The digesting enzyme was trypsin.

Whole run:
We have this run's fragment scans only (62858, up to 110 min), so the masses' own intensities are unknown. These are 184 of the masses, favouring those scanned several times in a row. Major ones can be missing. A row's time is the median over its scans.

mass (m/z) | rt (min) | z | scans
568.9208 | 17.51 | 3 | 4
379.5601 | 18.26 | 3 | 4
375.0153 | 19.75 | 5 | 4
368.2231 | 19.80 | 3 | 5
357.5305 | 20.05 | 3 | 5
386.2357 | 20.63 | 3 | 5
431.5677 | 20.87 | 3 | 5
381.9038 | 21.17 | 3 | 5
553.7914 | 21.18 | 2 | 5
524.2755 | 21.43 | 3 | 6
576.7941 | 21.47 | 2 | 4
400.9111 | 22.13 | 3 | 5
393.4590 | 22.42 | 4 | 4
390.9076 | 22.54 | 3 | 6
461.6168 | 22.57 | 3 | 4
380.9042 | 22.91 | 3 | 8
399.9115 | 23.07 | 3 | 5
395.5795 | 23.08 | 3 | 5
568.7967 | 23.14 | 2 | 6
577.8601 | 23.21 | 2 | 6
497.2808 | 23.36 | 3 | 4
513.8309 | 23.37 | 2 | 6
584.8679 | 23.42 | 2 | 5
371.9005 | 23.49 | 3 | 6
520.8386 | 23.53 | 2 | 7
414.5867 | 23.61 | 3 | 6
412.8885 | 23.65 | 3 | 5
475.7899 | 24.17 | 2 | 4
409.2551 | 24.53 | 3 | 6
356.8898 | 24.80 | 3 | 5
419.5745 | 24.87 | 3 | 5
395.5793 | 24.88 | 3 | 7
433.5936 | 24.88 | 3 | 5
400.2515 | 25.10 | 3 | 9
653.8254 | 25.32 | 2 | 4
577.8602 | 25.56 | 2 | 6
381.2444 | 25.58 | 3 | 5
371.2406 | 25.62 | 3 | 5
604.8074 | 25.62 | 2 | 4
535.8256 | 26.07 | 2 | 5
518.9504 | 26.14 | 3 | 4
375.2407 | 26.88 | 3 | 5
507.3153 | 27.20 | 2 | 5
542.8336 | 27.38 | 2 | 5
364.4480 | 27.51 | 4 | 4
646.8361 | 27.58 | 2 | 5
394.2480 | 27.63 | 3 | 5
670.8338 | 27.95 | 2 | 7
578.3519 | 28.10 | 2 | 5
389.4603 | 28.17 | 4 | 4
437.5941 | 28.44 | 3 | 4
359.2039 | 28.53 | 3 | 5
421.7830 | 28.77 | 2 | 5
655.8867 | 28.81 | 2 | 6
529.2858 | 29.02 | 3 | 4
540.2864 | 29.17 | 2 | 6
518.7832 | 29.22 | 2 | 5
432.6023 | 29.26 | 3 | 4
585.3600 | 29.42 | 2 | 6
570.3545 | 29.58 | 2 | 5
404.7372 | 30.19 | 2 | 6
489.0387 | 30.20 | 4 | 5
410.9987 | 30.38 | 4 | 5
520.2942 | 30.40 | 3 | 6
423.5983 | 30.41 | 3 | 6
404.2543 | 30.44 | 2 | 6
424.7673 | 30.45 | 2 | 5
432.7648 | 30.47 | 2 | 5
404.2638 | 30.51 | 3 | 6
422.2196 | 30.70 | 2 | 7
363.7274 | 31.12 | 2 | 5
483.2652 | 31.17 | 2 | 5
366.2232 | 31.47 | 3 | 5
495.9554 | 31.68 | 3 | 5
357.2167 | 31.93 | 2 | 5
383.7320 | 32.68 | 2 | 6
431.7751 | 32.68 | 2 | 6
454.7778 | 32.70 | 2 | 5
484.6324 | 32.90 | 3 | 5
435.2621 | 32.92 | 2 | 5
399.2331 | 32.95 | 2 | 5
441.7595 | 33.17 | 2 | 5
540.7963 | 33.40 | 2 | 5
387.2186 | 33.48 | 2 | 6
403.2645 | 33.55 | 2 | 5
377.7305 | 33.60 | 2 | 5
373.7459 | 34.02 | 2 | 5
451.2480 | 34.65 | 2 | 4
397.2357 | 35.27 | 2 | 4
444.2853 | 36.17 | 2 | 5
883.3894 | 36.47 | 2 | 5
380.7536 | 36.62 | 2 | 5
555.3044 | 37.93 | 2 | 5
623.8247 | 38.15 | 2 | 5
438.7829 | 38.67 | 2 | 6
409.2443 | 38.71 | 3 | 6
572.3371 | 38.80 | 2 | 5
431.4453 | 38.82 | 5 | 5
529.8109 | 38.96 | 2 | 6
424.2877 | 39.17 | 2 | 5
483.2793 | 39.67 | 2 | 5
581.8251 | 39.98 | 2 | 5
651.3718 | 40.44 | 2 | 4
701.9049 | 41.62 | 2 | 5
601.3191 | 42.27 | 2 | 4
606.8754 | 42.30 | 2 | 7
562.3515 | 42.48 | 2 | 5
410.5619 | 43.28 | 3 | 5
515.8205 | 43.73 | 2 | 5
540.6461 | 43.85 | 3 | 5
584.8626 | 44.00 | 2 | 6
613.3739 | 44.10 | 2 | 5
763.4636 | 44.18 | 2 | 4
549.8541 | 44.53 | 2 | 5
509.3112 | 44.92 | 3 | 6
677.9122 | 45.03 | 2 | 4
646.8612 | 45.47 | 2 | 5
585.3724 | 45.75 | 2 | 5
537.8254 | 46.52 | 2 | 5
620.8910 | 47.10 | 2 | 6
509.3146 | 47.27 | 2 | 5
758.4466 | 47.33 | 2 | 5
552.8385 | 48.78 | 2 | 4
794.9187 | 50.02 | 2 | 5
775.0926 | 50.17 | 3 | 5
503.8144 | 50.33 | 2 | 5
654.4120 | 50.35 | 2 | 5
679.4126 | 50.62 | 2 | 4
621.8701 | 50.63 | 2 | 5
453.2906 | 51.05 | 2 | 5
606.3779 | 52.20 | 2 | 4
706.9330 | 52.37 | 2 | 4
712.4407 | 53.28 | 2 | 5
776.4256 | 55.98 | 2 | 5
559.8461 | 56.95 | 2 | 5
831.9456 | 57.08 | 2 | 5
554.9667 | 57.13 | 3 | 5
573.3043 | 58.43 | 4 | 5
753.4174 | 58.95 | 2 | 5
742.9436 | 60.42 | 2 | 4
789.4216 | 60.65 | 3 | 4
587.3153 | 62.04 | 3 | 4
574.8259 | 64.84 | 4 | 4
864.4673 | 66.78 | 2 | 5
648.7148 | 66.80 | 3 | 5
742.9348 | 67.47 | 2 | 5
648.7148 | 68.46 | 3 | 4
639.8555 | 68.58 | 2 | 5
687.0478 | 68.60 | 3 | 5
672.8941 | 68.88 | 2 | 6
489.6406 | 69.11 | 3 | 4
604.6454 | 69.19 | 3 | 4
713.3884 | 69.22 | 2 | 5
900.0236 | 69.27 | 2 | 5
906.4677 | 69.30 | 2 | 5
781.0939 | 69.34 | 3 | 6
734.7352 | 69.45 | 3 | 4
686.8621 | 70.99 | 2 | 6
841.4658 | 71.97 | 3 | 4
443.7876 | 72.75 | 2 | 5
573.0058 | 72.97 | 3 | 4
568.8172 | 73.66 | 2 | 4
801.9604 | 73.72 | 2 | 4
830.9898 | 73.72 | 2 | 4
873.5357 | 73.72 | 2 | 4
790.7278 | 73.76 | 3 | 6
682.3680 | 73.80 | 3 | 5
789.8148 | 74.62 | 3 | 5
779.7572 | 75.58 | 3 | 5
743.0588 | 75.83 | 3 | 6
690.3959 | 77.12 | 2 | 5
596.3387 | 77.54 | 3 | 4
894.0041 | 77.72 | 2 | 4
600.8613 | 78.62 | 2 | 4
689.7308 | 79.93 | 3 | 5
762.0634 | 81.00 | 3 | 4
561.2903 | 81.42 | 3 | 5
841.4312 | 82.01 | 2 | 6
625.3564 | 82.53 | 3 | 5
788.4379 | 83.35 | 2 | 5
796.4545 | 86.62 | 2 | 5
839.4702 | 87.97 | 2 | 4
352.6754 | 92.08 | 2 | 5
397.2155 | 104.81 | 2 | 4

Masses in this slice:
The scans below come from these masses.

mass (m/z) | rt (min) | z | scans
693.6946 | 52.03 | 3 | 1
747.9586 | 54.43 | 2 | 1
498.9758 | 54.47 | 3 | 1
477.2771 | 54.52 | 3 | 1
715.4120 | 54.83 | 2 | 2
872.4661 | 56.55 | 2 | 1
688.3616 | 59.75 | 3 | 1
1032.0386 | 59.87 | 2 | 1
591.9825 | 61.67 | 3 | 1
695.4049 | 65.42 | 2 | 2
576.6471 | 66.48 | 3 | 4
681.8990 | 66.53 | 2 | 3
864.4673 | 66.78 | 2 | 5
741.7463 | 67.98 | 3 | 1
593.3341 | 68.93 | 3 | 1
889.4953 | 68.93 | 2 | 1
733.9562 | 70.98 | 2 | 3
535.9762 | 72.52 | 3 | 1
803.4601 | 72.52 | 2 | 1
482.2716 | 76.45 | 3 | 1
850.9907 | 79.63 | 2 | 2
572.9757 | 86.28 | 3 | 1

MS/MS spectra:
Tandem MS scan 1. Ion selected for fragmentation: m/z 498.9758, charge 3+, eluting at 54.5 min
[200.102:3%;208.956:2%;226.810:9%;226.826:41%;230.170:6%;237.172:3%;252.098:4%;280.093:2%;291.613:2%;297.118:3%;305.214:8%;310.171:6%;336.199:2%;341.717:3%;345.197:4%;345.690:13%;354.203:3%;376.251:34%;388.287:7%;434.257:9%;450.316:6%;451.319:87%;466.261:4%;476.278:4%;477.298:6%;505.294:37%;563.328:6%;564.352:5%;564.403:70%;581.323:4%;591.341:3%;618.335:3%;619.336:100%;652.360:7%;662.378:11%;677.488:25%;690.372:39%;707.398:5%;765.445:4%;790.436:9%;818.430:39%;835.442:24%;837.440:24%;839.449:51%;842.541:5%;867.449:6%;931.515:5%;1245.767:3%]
Identified fragments:
451.319  y1
564.403  y2
677.488  y3
376.251  b1
505.294  b2
619.336  b3
690.372  b4
818.430  b5
931.515  b6
477.298  a2
591.341  a3
662.378  a4
790.436  a5
200.102  int AQ
305.214  intact tag
Best candidate: [TMTpro]-AENAQLIK[TMTpro] 99%

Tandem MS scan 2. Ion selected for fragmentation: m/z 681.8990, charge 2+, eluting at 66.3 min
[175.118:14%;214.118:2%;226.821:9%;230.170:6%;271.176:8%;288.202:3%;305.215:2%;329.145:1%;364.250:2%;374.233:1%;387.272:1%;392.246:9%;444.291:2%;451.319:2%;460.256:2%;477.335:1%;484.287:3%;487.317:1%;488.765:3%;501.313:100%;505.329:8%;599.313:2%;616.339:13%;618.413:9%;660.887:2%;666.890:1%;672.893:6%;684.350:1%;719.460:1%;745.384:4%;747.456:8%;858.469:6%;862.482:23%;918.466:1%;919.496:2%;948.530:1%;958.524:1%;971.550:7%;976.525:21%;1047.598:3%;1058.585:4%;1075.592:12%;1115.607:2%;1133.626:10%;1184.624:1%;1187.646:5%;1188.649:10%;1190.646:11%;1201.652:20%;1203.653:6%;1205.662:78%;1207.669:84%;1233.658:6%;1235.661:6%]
Identified fragments:
175.118  y1
288.202  y2
387.272  y3
444.291  y4
501.313  y5
616.339  y6
745.384  y7
858.469  y8
971.550  y9
392.246  b1
505.329  b2
618.413  b3
747.456  b4
862.482  b5
919.496  b6
976.525  b7
1075.592  b8
271.176  y2-NH3
484.287  y5-NH3
599.313  y6-NH3
487.317  b2-H2O
364.250  a1
477.335  a2
719.460  a4
948.530  a7
1047.598  a8
672.893  precursor-H2O++
214.118  int GGV
329.145  int DGGV
305.215  intact tag
Best candidate: [TMTpro]-SLLEDGGVIR 99%

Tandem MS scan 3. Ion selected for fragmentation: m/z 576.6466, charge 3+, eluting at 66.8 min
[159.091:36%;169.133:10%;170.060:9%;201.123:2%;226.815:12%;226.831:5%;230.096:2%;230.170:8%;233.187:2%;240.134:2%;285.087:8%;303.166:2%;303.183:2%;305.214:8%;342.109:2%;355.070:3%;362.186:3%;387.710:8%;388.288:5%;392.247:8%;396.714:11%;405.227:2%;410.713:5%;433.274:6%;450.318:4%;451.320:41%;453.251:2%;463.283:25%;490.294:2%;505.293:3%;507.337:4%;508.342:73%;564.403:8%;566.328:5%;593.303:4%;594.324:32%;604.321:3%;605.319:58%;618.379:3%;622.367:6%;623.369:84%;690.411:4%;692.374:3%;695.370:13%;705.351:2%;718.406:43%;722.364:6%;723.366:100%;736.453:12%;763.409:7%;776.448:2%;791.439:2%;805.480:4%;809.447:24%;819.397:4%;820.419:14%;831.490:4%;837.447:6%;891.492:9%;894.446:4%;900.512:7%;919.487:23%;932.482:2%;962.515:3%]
Identified fragments:
451.320  y1
508.342  y2
623.369  y3
809.447  y4
405.227  y4++
392.247  b1
463.283  b2
594.324  b3
723.366  b4
820.419  b5
919.487  b6
791.439  y4-H2O
396.714  y4-NH3++
891.492  y5-NH3
705.351  b4-H2O
566.328  a3
695.370  a4
159.091  imm(W)
305.214  intact tag
Best candidate: [TMTpro]-SAMEPVWN[Deamidated]GK[TMTpro] 99%

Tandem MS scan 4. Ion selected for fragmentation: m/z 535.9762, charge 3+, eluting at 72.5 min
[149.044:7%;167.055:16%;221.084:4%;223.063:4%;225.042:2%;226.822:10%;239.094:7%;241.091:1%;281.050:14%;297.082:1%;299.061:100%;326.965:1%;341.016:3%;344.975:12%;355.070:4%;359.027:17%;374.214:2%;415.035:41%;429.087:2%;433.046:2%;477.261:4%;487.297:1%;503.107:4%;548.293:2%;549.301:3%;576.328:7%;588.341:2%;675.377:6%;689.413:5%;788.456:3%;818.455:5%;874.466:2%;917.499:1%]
Identified fragments:
374.214  y3
487.297  y4
588.341  y5
675.377  y6
788.456  y7
917.499  y8
477.261  b2
576.328  b3
689.413  b4
818.455  b5
Best candidate: [TMTpro]-GDVLEISTLAQR 90%

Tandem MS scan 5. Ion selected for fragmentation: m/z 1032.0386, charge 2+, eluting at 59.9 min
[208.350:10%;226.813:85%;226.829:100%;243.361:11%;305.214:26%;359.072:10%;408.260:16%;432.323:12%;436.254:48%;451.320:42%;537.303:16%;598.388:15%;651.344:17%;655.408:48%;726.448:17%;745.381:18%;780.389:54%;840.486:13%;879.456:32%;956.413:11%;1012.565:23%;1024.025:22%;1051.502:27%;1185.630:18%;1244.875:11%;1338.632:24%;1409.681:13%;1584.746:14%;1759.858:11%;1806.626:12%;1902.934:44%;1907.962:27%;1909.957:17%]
Identified fragments:
451.320  y1
598.388  y2
655.408  y3
726.448  y4
840.486  y5
1012.565  y7
436.254  b1
537.303  b2
651.344  b3
780.389  b4
879.456  b5
1051.502  b7
408.260  a1
305.214  intact tag
Best candidate: [TMTpro]-MTNEVGDTANAGFK[TMTpro] 99%

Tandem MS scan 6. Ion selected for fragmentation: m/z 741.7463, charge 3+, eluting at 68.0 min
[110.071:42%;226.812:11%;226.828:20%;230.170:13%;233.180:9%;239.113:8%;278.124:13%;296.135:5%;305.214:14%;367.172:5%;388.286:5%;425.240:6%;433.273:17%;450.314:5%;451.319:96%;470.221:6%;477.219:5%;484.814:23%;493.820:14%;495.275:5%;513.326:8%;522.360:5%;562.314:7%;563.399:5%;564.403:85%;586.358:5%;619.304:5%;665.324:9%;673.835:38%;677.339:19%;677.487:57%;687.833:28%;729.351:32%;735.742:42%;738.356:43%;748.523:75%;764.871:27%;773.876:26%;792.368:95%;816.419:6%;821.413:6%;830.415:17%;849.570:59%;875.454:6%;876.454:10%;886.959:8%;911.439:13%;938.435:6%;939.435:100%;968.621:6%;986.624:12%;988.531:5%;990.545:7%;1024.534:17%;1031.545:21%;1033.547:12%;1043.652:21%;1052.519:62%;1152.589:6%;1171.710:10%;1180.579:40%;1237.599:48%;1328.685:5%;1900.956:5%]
Identified fragments:
451.319  y1
564.403  y2
677.487  y3
748.523  y4
849.570  y5
986.624  y6
493.820  y6++
1043.652  y7
1171.710  y8
586.358  y8++
433.273  b1
562.314  b2
677.339  b3
792.368  b4
939.435  b5
1052.519  b6
1180.579  b7
1237.599  b8
687.833  b9++
738.356  b10++
773.876  b11++
830.415  b12++
886.959  b13++
968.621  y6-H2O
484.814  y6-H2O++
513.326  y7-H2O++
729.351  b10-H2O++
764.871  b11-H2O++
821.413  b12-H2O++
911.439  a5
1152.589  a7
735.742  precursor-H2O+++
239.113  int HT
278.124  int GHT-H2O
296.135  int GHT
367.172  int GHTA
110.071  imm(H)
305.214  intact tag
Best candidate: [TMTpro]-QEDDFIQGHTALLK[TMTpro] 99%

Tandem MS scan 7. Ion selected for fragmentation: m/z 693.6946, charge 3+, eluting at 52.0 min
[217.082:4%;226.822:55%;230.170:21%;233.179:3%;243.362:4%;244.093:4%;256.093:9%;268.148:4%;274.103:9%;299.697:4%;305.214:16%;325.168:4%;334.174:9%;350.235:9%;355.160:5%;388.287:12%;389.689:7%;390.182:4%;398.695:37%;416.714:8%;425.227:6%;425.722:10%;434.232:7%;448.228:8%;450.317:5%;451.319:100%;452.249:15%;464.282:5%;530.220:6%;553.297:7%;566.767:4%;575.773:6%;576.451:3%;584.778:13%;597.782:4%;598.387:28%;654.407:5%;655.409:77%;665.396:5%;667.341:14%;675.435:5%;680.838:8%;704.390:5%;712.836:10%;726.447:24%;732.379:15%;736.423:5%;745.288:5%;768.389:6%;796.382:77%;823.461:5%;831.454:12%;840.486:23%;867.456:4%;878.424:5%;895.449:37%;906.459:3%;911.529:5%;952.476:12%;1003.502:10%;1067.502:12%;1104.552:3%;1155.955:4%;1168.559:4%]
Compared with scan 5, this peptide measures about 16.00 Da heavier. Shared peaks include scan 5's y1, y2, y3, y4 and y5. Shifted by that mass: scan 5's b1 to 452.249, b2 to 553.297, b3 to 667.341, b4 to 796.382, b5 to 895.449.
Identified fragments:
451.319  y1
598.387  y2
299.697  y2++
655.409  y3
726.447  y4
840.486  y5
911.529  y6
452.249  b1
553.297  b2
667.341  b3
796.382  b4
895.449  b5
952.476  b6
1067.502  b7
823.461  y5-NH3
732.379  b4-CH4SO
831.454  b5-CH4SO
878.424  b5-NH3
1003.502  b7-CH4SO
1104.552  b8-CH4SO
768.389  a4
867.456  a5
217.082  int DT
244.093  int NE
256.093  int GDT-H2O
274.103  int GDT
305.214  intact tag
Best candidate: [TMTpro]-M[Oxidation]TNEVGDTANAGFK[TMTpro] 99%

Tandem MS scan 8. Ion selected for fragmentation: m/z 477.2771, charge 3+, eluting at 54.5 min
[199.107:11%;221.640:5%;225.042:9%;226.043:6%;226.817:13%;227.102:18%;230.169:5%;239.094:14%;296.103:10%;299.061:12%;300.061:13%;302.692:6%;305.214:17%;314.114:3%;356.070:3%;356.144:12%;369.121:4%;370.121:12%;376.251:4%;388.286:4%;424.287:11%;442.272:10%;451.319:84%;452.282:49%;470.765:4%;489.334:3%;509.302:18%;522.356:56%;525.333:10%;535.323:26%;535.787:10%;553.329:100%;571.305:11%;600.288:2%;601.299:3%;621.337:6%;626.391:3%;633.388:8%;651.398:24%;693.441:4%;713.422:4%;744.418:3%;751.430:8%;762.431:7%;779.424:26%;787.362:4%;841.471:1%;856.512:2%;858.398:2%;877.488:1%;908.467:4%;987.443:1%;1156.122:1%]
Identified fragments:
451.319  y1
522.356  y2
651.398  y3
877.488  y5
452.282  b1
553.329  b2
779.424  b4
908.467  b5
633.388  y3-H2O
762.431  y4-H2O
535.323  b2-H2O
424.287  a1
525.333  a2
751.430  a4
199.107  int TP
227.102  int PE
356.144  int PEE
305.214  intact tag
Best candidate: [TMTpro]-FTPEEAK[TMTpro] 95%

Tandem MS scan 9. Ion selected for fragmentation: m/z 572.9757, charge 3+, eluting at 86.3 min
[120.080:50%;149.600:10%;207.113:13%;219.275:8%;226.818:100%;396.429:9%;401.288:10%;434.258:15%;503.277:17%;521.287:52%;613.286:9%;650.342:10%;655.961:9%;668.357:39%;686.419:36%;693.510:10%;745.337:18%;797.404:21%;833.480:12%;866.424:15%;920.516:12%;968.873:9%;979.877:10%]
Identified fragments:
401.288  y3
686.419  y6
833.480  y7
920.516  y8
434.258  b1
521.287  b2
668.357  b3
797.404  b4
503.277  b2-H2O
650.342  b3-H2O
866.424  b5-H2O
120.080  imm(F)
Best candidate: [TMTpro]-ESFESFDGLLLR 99%

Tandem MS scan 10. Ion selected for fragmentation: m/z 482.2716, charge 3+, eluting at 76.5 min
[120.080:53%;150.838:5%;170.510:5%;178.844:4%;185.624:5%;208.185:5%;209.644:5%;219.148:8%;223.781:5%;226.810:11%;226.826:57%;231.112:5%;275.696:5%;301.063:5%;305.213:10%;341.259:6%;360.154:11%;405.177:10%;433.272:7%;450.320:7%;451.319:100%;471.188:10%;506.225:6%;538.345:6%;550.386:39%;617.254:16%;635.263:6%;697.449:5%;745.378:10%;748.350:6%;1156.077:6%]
Identified fragments:
451.319  y1
550.386  y2
275.696  y2++
697.449  y3
405.177  b3
506.225  b4
635.263  b5
748.350  b6
617.254  b5-H2O
120.080  imm(F)
305.213  intact tag
Best candidate: QEFTELFVK[TMTpro] 99%

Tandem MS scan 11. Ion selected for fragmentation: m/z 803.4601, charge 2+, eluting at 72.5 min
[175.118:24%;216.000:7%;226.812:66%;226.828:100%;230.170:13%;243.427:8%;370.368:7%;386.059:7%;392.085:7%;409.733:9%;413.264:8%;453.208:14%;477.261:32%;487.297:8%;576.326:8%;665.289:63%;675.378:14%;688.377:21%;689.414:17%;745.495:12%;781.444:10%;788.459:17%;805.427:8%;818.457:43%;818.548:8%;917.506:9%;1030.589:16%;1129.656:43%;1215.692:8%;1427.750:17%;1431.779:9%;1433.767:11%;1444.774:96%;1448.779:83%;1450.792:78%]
The same neutral mass as scan 4, at another charge and at about the same time. Shared peaks include that scan's b2, b3, b4, b5, y4, y6, y7 and y8.
Identified fragments:
175.118  y1
487.297  y4
675.378  y6
788.459  y7
917.506  y8
1030.589  y9
1129.656  y10
477.261  b2
576.326  b3
689.414  b4
818.457  b5
Best candidate: [TMTpro]-GDVLEISTLAQR 99%

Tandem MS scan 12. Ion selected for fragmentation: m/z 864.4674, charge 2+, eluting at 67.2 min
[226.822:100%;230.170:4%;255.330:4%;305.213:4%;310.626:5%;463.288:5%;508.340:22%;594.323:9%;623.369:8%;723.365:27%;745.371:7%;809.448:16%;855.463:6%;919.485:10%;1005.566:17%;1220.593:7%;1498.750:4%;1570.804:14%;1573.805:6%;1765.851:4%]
The same neutral mass as scan 3, at another charge and at about the same time. Recurring here: that scan's b2, b3, b4, b6, y2, y3 and y4.
Identified fragments:
508.340  y2
623.369  y3
809.448  y4
1005.566  y6
463.288  b2
594.323  b3
723.365  b4
919.485  b6
1220.593  b8
855.463  precursor-H2O++
305.213  intact tag
Best candidate: [TMTpro]-SAMEPVWN[Deamidated]GK[TMTpro] 99%

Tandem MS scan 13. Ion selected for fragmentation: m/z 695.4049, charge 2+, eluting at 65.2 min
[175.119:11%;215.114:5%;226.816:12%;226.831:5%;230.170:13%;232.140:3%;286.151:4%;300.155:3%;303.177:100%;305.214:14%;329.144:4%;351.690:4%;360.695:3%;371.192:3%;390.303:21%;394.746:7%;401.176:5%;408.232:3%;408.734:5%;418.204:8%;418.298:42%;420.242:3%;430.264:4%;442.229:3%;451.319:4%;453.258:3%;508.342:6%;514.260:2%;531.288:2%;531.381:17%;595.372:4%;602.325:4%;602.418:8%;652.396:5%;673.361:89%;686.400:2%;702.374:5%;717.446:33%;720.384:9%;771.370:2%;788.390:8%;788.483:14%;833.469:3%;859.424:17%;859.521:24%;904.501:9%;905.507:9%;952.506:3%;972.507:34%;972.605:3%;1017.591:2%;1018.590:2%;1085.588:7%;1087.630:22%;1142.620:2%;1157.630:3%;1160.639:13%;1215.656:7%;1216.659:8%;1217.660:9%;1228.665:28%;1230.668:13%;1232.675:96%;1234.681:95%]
Identified fragments:
175.119  y1
232.140  y2
303.177  y3
418.204  y4
531.288  y5
602.325  y6
673.361  y7
788.390  y8
859.424  y9
972.507  y10
418.298  b1
531.381  b2
602.418  b3
717.446  b4
788.483  b5
859.521  b6
972.605  b7
1087.630  b8
215.114  y2-NH3
286.151  y3-NH3
401.176  y4-NH3
514.260  y5-NH3
771.370  y8-NH3
390.303  a1
686.400  precursor-H2O++
300.155  int IAD
329.144  int ADAA
371.192  int IADA
305.214  intact tag
Best candidate: [TMTpro]-IIADAAIDAGR 99%

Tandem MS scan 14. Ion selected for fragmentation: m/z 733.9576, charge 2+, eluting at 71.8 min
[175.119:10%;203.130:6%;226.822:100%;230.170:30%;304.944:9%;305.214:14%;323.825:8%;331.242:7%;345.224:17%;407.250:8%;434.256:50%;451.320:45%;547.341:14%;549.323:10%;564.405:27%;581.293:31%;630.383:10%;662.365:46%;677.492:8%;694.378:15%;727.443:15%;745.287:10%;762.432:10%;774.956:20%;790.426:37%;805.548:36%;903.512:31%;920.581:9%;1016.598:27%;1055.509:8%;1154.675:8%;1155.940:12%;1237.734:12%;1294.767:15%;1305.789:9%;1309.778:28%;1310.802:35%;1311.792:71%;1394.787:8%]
Identified fragments:
451.320  y1
564.405  y2
677.492  y3
805.548  y4
920.581  y5
434.256  b1
547.341  b2
662.365  b3
790.426  b4
903.512  b5
1016.598  b6
762.432  a4
305.214  intact tag
Best candidate: [TMTpro]-EIDQILK[TMTpro] 95%

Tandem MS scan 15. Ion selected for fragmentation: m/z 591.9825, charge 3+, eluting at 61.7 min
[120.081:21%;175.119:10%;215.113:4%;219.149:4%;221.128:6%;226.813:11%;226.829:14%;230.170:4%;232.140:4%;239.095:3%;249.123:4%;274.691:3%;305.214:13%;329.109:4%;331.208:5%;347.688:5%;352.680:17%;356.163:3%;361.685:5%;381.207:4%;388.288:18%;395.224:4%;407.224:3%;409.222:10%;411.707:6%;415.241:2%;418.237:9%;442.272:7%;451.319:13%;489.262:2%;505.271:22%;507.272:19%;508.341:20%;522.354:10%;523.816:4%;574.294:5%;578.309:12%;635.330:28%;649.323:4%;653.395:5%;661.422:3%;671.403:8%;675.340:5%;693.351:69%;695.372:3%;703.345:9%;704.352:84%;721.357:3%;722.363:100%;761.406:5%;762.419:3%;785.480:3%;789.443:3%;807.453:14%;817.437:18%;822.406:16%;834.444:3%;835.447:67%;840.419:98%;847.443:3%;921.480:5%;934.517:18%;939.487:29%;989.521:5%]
Identified fragments:
175.119  y1
232.140  y2
331.208  y3
418.237  y4
505.271  y5
693.351  y7
840.419  y8
939.487  y9
507.272  b2
578.309  b3
635.330  b4
722.363  b5
835.447  b6
934.517  b7
215.113  y2-NH3
574.294  y6-H2O
675.340  y7-H2O
822.406  y8-H2O
411.707  y8-H2O++
921.480  y9-H2O
489.262  b2-H2O
704.352  b5-H2O
817.437  b6-H2O
807.453  a6
221.128  int FT-CO
249.123  int FT
120.081  imm(F)
305.214  intact tag
Best candidate: [TMTpro]-SDAGSLVFTSSSVGR 99%

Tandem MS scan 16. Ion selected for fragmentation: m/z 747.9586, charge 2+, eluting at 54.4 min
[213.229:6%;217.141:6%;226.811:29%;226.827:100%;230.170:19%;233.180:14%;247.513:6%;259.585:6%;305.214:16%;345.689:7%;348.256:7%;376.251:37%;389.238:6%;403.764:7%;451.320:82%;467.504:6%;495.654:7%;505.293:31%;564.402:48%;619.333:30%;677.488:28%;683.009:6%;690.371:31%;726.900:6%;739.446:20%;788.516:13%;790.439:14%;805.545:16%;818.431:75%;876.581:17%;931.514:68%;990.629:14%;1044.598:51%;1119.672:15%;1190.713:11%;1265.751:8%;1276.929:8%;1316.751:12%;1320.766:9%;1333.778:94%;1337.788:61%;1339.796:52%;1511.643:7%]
The same neutral mass as scan 1, in a different charge state and at about the same time. Recurring here: that scan's b2, b3, b4, b5, b6, y1, y2 and y3.
Identified fragments:
451.320  y1
564.402  y2
677.488  y3
805.545  y4
876.581  y5
990.629  y6
1119.672  y7
376.251  b1
505.293  b2
619.333  b3
690.371  b4
818.431  b5
931.514  b6
1044.598  b7
788.516  y4-NH3
348.256  a1
790.439  a5
739.446  precursor-NH3++
305.214  intact tag
Best candidate: [TMTpro]-AENAQLIK[TMTpro] 99%

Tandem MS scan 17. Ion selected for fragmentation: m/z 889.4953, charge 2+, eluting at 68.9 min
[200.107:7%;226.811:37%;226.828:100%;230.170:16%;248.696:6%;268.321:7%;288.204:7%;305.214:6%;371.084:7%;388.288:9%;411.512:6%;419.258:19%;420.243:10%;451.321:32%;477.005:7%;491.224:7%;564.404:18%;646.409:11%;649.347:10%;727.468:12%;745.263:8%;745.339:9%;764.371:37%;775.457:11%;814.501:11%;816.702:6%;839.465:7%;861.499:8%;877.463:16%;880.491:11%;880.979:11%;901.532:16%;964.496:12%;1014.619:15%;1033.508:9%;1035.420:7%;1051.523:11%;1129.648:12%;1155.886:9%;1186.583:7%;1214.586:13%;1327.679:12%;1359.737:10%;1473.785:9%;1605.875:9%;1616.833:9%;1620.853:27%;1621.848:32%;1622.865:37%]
Identified fragments:
451.321  y1
564.404  y2
727.468  y3
814.501  y4
901.532  y5
1014.619  y6
1129.648  y7
1359.737  y9
419.258  b1
649.347  b3
764.371  b4
877.463  b5
964.496  b6
1051.523  b7
1214.586  b8
1327.679  b9
1033.508  b7-H2O
880.491  precursor-H2O++
880.979  precursor-NH3++
305.214  intact tag
Best candidate: [TMTpro]-NTEDLSSYLK[TMTpro] 99%

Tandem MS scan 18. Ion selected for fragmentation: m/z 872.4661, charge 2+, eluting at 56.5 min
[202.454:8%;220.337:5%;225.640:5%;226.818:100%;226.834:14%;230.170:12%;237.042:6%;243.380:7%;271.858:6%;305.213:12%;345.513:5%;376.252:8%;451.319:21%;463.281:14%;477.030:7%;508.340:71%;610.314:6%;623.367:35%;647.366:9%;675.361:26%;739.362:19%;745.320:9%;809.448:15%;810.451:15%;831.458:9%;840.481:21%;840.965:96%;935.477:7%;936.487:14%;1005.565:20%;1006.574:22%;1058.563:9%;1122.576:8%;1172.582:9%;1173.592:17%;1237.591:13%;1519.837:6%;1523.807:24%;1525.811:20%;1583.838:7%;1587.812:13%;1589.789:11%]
Compared with scan 12, this peptide measures about 16.00 Da heavier. Recurring here: that scan's b2, y2, y3, y4 and y6. Shifted by that mass: that scan's b3 to 610.314, b4 to 739.362, b6 to 935.477.
Identified fragments:
451.319  y1
508.340  y2
623.367  y3
809.448  y4
1005.565  y6
463.281  b2
610.314  b3
739.362  b4
935.477  b6
675.361  b4-CH4SO
1172.582  b8-CH4SO
305.213  intact tag
810.451  y4 isotope
1006.574  y6 isotope
Best candidate: [TMTpro]-SAM[Oxidation]EPVWN[Deamidated]GK[TMTpro] 98%

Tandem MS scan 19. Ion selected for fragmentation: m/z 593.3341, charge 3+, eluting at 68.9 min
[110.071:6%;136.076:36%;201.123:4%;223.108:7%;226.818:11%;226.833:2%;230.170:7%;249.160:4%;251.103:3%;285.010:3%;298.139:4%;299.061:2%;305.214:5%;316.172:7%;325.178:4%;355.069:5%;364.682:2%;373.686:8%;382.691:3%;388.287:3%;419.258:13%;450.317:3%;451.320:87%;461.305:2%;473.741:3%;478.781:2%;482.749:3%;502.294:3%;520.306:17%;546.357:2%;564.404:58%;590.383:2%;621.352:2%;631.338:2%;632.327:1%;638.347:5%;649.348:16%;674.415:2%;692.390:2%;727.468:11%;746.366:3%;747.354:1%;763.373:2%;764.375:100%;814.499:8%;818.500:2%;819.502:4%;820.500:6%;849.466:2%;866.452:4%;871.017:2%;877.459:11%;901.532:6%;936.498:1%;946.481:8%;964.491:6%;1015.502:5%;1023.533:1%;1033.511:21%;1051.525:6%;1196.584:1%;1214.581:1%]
The same neutral mass as scan 17, at another charge and at about the same time. The peaks in common include that scan's b6, b7, b8, y1, y2, y3, y4 and y5.
Identified fragments:
451.320  y1
564.404  y2
727.468  y3
814.499  y4
901.532  y5
419.258  b1
520.306  b2
649.348  b3
764.375  b4
877.459  b5
964.491  b6
1051.525  b7
1214.581  b8
502.294  b2-H2O
631.338  b3-H2O
632.327  b3-NH3
746.366  b4-H2O
747.354  b4-NH3
946.481  b6-H2O
1033.511  b7-H2O
1196.584  b8-H2O
621.352  a3
849.466  a5
936.498  a6
1023.533  a7
201.123  int LS
223.108  int SY-CO
251.103  int SY
136.076  imm(Y)
305.214  intact tag
Best candidate: [TMTpro]-NTEDLSSYLK[TMTpro] 99%

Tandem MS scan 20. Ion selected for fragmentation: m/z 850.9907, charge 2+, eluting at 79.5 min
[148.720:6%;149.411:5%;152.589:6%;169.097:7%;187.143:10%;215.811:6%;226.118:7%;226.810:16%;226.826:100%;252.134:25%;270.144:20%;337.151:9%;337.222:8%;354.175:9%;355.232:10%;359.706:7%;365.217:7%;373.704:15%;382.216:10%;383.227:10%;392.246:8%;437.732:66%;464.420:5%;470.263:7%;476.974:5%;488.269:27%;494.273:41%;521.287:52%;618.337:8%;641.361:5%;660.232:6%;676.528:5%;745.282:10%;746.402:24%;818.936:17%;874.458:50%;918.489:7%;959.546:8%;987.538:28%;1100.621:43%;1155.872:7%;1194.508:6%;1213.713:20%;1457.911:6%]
Identified fragments:
488.269  y5
392.246  b1
521.287  b2
618.337  b3
746.402  b4
874.458  b5
987.538  b6
1100.621  b7
1213.713  b8
470.263  y5-H2O
959.546  a6
252.134  int PAT-H2O
270.144  int PAT
354.175  int PQQ
355.232  int QII
383.227  int IPAT
Best candidate: [TMTpro]-SEPQQIIIPATLS 99%

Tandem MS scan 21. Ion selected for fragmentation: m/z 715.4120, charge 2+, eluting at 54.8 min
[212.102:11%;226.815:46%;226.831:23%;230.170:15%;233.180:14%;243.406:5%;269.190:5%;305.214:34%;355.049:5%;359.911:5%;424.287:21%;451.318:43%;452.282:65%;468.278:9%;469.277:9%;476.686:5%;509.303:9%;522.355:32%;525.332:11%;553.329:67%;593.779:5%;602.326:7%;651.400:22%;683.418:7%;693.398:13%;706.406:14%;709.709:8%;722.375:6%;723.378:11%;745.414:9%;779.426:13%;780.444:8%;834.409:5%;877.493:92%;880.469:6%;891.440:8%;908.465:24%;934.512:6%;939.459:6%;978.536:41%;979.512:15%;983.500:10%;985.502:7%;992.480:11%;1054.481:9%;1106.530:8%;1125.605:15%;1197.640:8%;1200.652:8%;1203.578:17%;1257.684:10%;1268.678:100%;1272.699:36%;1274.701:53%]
The same neutral mass as scan 8, at another charge and at about the same time. Shared peaks include scan 8's b1, b2, b4, b5, y1, y2, y3 and y5.
Identified fragments:
451.318  y1
522.355  y2
651.400  y3
780.444  y4
877.493  y5
978.536  y6
452.282  b1
553.329  b2
779.426  b4
908.465  b5
979.512  b6
424.287  a1
525.332  a2
880.469  a5
706.406  precursor-H2O++
305.214  intact tag
Best candidate: [TMTpro]-FTPEEAK[TMTpro] 99%

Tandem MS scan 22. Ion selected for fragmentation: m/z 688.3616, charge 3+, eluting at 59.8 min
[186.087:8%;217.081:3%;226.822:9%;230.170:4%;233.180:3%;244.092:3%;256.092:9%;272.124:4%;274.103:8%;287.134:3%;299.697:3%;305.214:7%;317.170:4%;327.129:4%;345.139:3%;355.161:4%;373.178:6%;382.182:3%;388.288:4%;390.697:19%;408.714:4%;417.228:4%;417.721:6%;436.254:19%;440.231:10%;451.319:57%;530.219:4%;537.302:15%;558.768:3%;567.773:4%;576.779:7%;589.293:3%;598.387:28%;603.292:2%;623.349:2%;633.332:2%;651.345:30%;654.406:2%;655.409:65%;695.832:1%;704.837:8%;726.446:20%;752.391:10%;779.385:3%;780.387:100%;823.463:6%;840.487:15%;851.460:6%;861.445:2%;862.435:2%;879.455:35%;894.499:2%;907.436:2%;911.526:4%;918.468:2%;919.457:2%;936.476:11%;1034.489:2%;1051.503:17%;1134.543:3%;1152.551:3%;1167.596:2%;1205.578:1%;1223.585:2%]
The same neutral mass as scan 5, in a different charge state and at about the same time. The peaks in common include scan 5's b4, b5, b7, y1, y2, y3, y4 and y5.
Identified fragments:
451.319  y1
598.387  y2
299.697  y2++
655.409  y3
726.446  y4
840.487  y5
911.526  y6
436.254  b1
537.302  b2
651.345  b3
780.387  b4
879.455  b5
936.476  b6
1051.503  b7
1152.551  b8
1223.585  b9
823.463  y5-NH3
894.499  y6-NH3
1167.596  y9-NH3
633.332  b3-H2O
861.445  b5-H2O
862.435  b5-NH3
918.468  b6-H2O
919.457  b6-NH3
1134.543  b8-H2O
1205.578  b9-H2O
623.349  a3
752.391  a4
851.460  a5
186.087  int AN
217.081  int DT
244.092  int NE
256.092  int GDT-H2O
272.124  int VGD
274.103  int GDT
287.134  int TAN
327.129  int TNE-H2O
345.139  int TNE
305.214  intact tag
Best candidate: [TMTpro]-MTNEVGDTANAGFK[TMTpro] 99%

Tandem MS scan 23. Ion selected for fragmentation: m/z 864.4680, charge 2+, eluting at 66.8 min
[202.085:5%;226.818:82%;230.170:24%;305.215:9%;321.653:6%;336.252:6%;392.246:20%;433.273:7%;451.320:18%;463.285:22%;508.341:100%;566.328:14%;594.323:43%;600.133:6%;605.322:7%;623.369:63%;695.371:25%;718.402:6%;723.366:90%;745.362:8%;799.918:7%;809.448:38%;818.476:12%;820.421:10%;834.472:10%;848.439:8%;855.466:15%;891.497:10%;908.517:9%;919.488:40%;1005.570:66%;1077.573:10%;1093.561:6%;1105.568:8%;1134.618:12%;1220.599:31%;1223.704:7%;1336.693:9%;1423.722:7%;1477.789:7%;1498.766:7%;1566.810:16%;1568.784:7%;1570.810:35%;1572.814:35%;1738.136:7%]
Same precursor as scan 12 and at about the same time. Recurring here: scan 12's b3, b4, b6, b8, y2, y3, y4 and y6.
Identified fragments:
451.320  y1
508.341  y2
623.369  y3
809.448  y4
908.517  y5
1005.570  y6
1134.618  y7
1336.693  y9
392.246  b1
463.285  b2
594.323  b3
723.366  b4
820.421  b5
919.488  b6
1105.568  b7
1220.599  b8
891.497  y5-NH3
566.328  a3
695.371  a4
1077.573  a7
855.466  precursor-H2O++
305.215  intact tag
Best candidate: [TMTpro]-SAMEPVWN[Deamidated]GK[TMTpro] 99%

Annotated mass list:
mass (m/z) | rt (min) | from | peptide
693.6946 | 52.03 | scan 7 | [TMTpro]-M[Oxidation]TNEVGDTANAGFK[TMTpro]
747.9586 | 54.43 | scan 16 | [TMTpro]-AENAQLIK[TMTpro]
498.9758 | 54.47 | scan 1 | [TMTpro]-AENAQLIK[TMTpro]
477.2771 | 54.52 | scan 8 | [TMTpro]-FTPEEAK[TMTpro]
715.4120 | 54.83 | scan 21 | [TMTpro]-FTPEEAK[TMTpro]
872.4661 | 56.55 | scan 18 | [TMTpro]-SAM[Oxidation]EPVWN[Deamidated]GK[TMTpro]
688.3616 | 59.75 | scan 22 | [TMTpro]-MTNEVGDTANAGFK[TMTpro]
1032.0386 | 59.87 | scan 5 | [TMTpro]-MTNEVGDTANAGFK[TMTpro]
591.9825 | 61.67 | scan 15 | [TMTpro]-SDAGSLVFTSSSVGR
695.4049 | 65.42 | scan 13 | [TMTpro]-IIADAAIDAGR
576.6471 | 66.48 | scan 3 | [TMTpro]-SAMEPVWN[Deamidated]GK[TMTpro]
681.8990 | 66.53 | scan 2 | [TMTpro]-SLLEDGGVIR
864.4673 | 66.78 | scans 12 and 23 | [TMTpro]-SAMEPVWN[Deamidated]GK[TMTpro]
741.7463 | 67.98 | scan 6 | [TMTpro]-QEDDFIQGHTALLK[TMTpro]
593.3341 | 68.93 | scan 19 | [TMTpro]-NTEDLSSYLK[TMTpro]
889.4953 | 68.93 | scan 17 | [TMTpro]-NTEDLSSYLK[TMTpro]
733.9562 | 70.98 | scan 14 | [TMTpro]-EIDQILK[TMTpro]
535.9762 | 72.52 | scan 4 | [TMTpro]-GDVLEISTLAQR
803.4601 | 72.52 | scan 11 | [TMTpro]-GDVLEISTLAQR
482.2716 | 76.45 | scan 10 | QEFTELFVK[TMTpro]
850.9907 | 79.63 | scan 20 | [TMTpro]-SEPQQIIIPATLS
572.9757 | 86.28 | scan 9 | [TMTpro]-ESFESFDGLLLR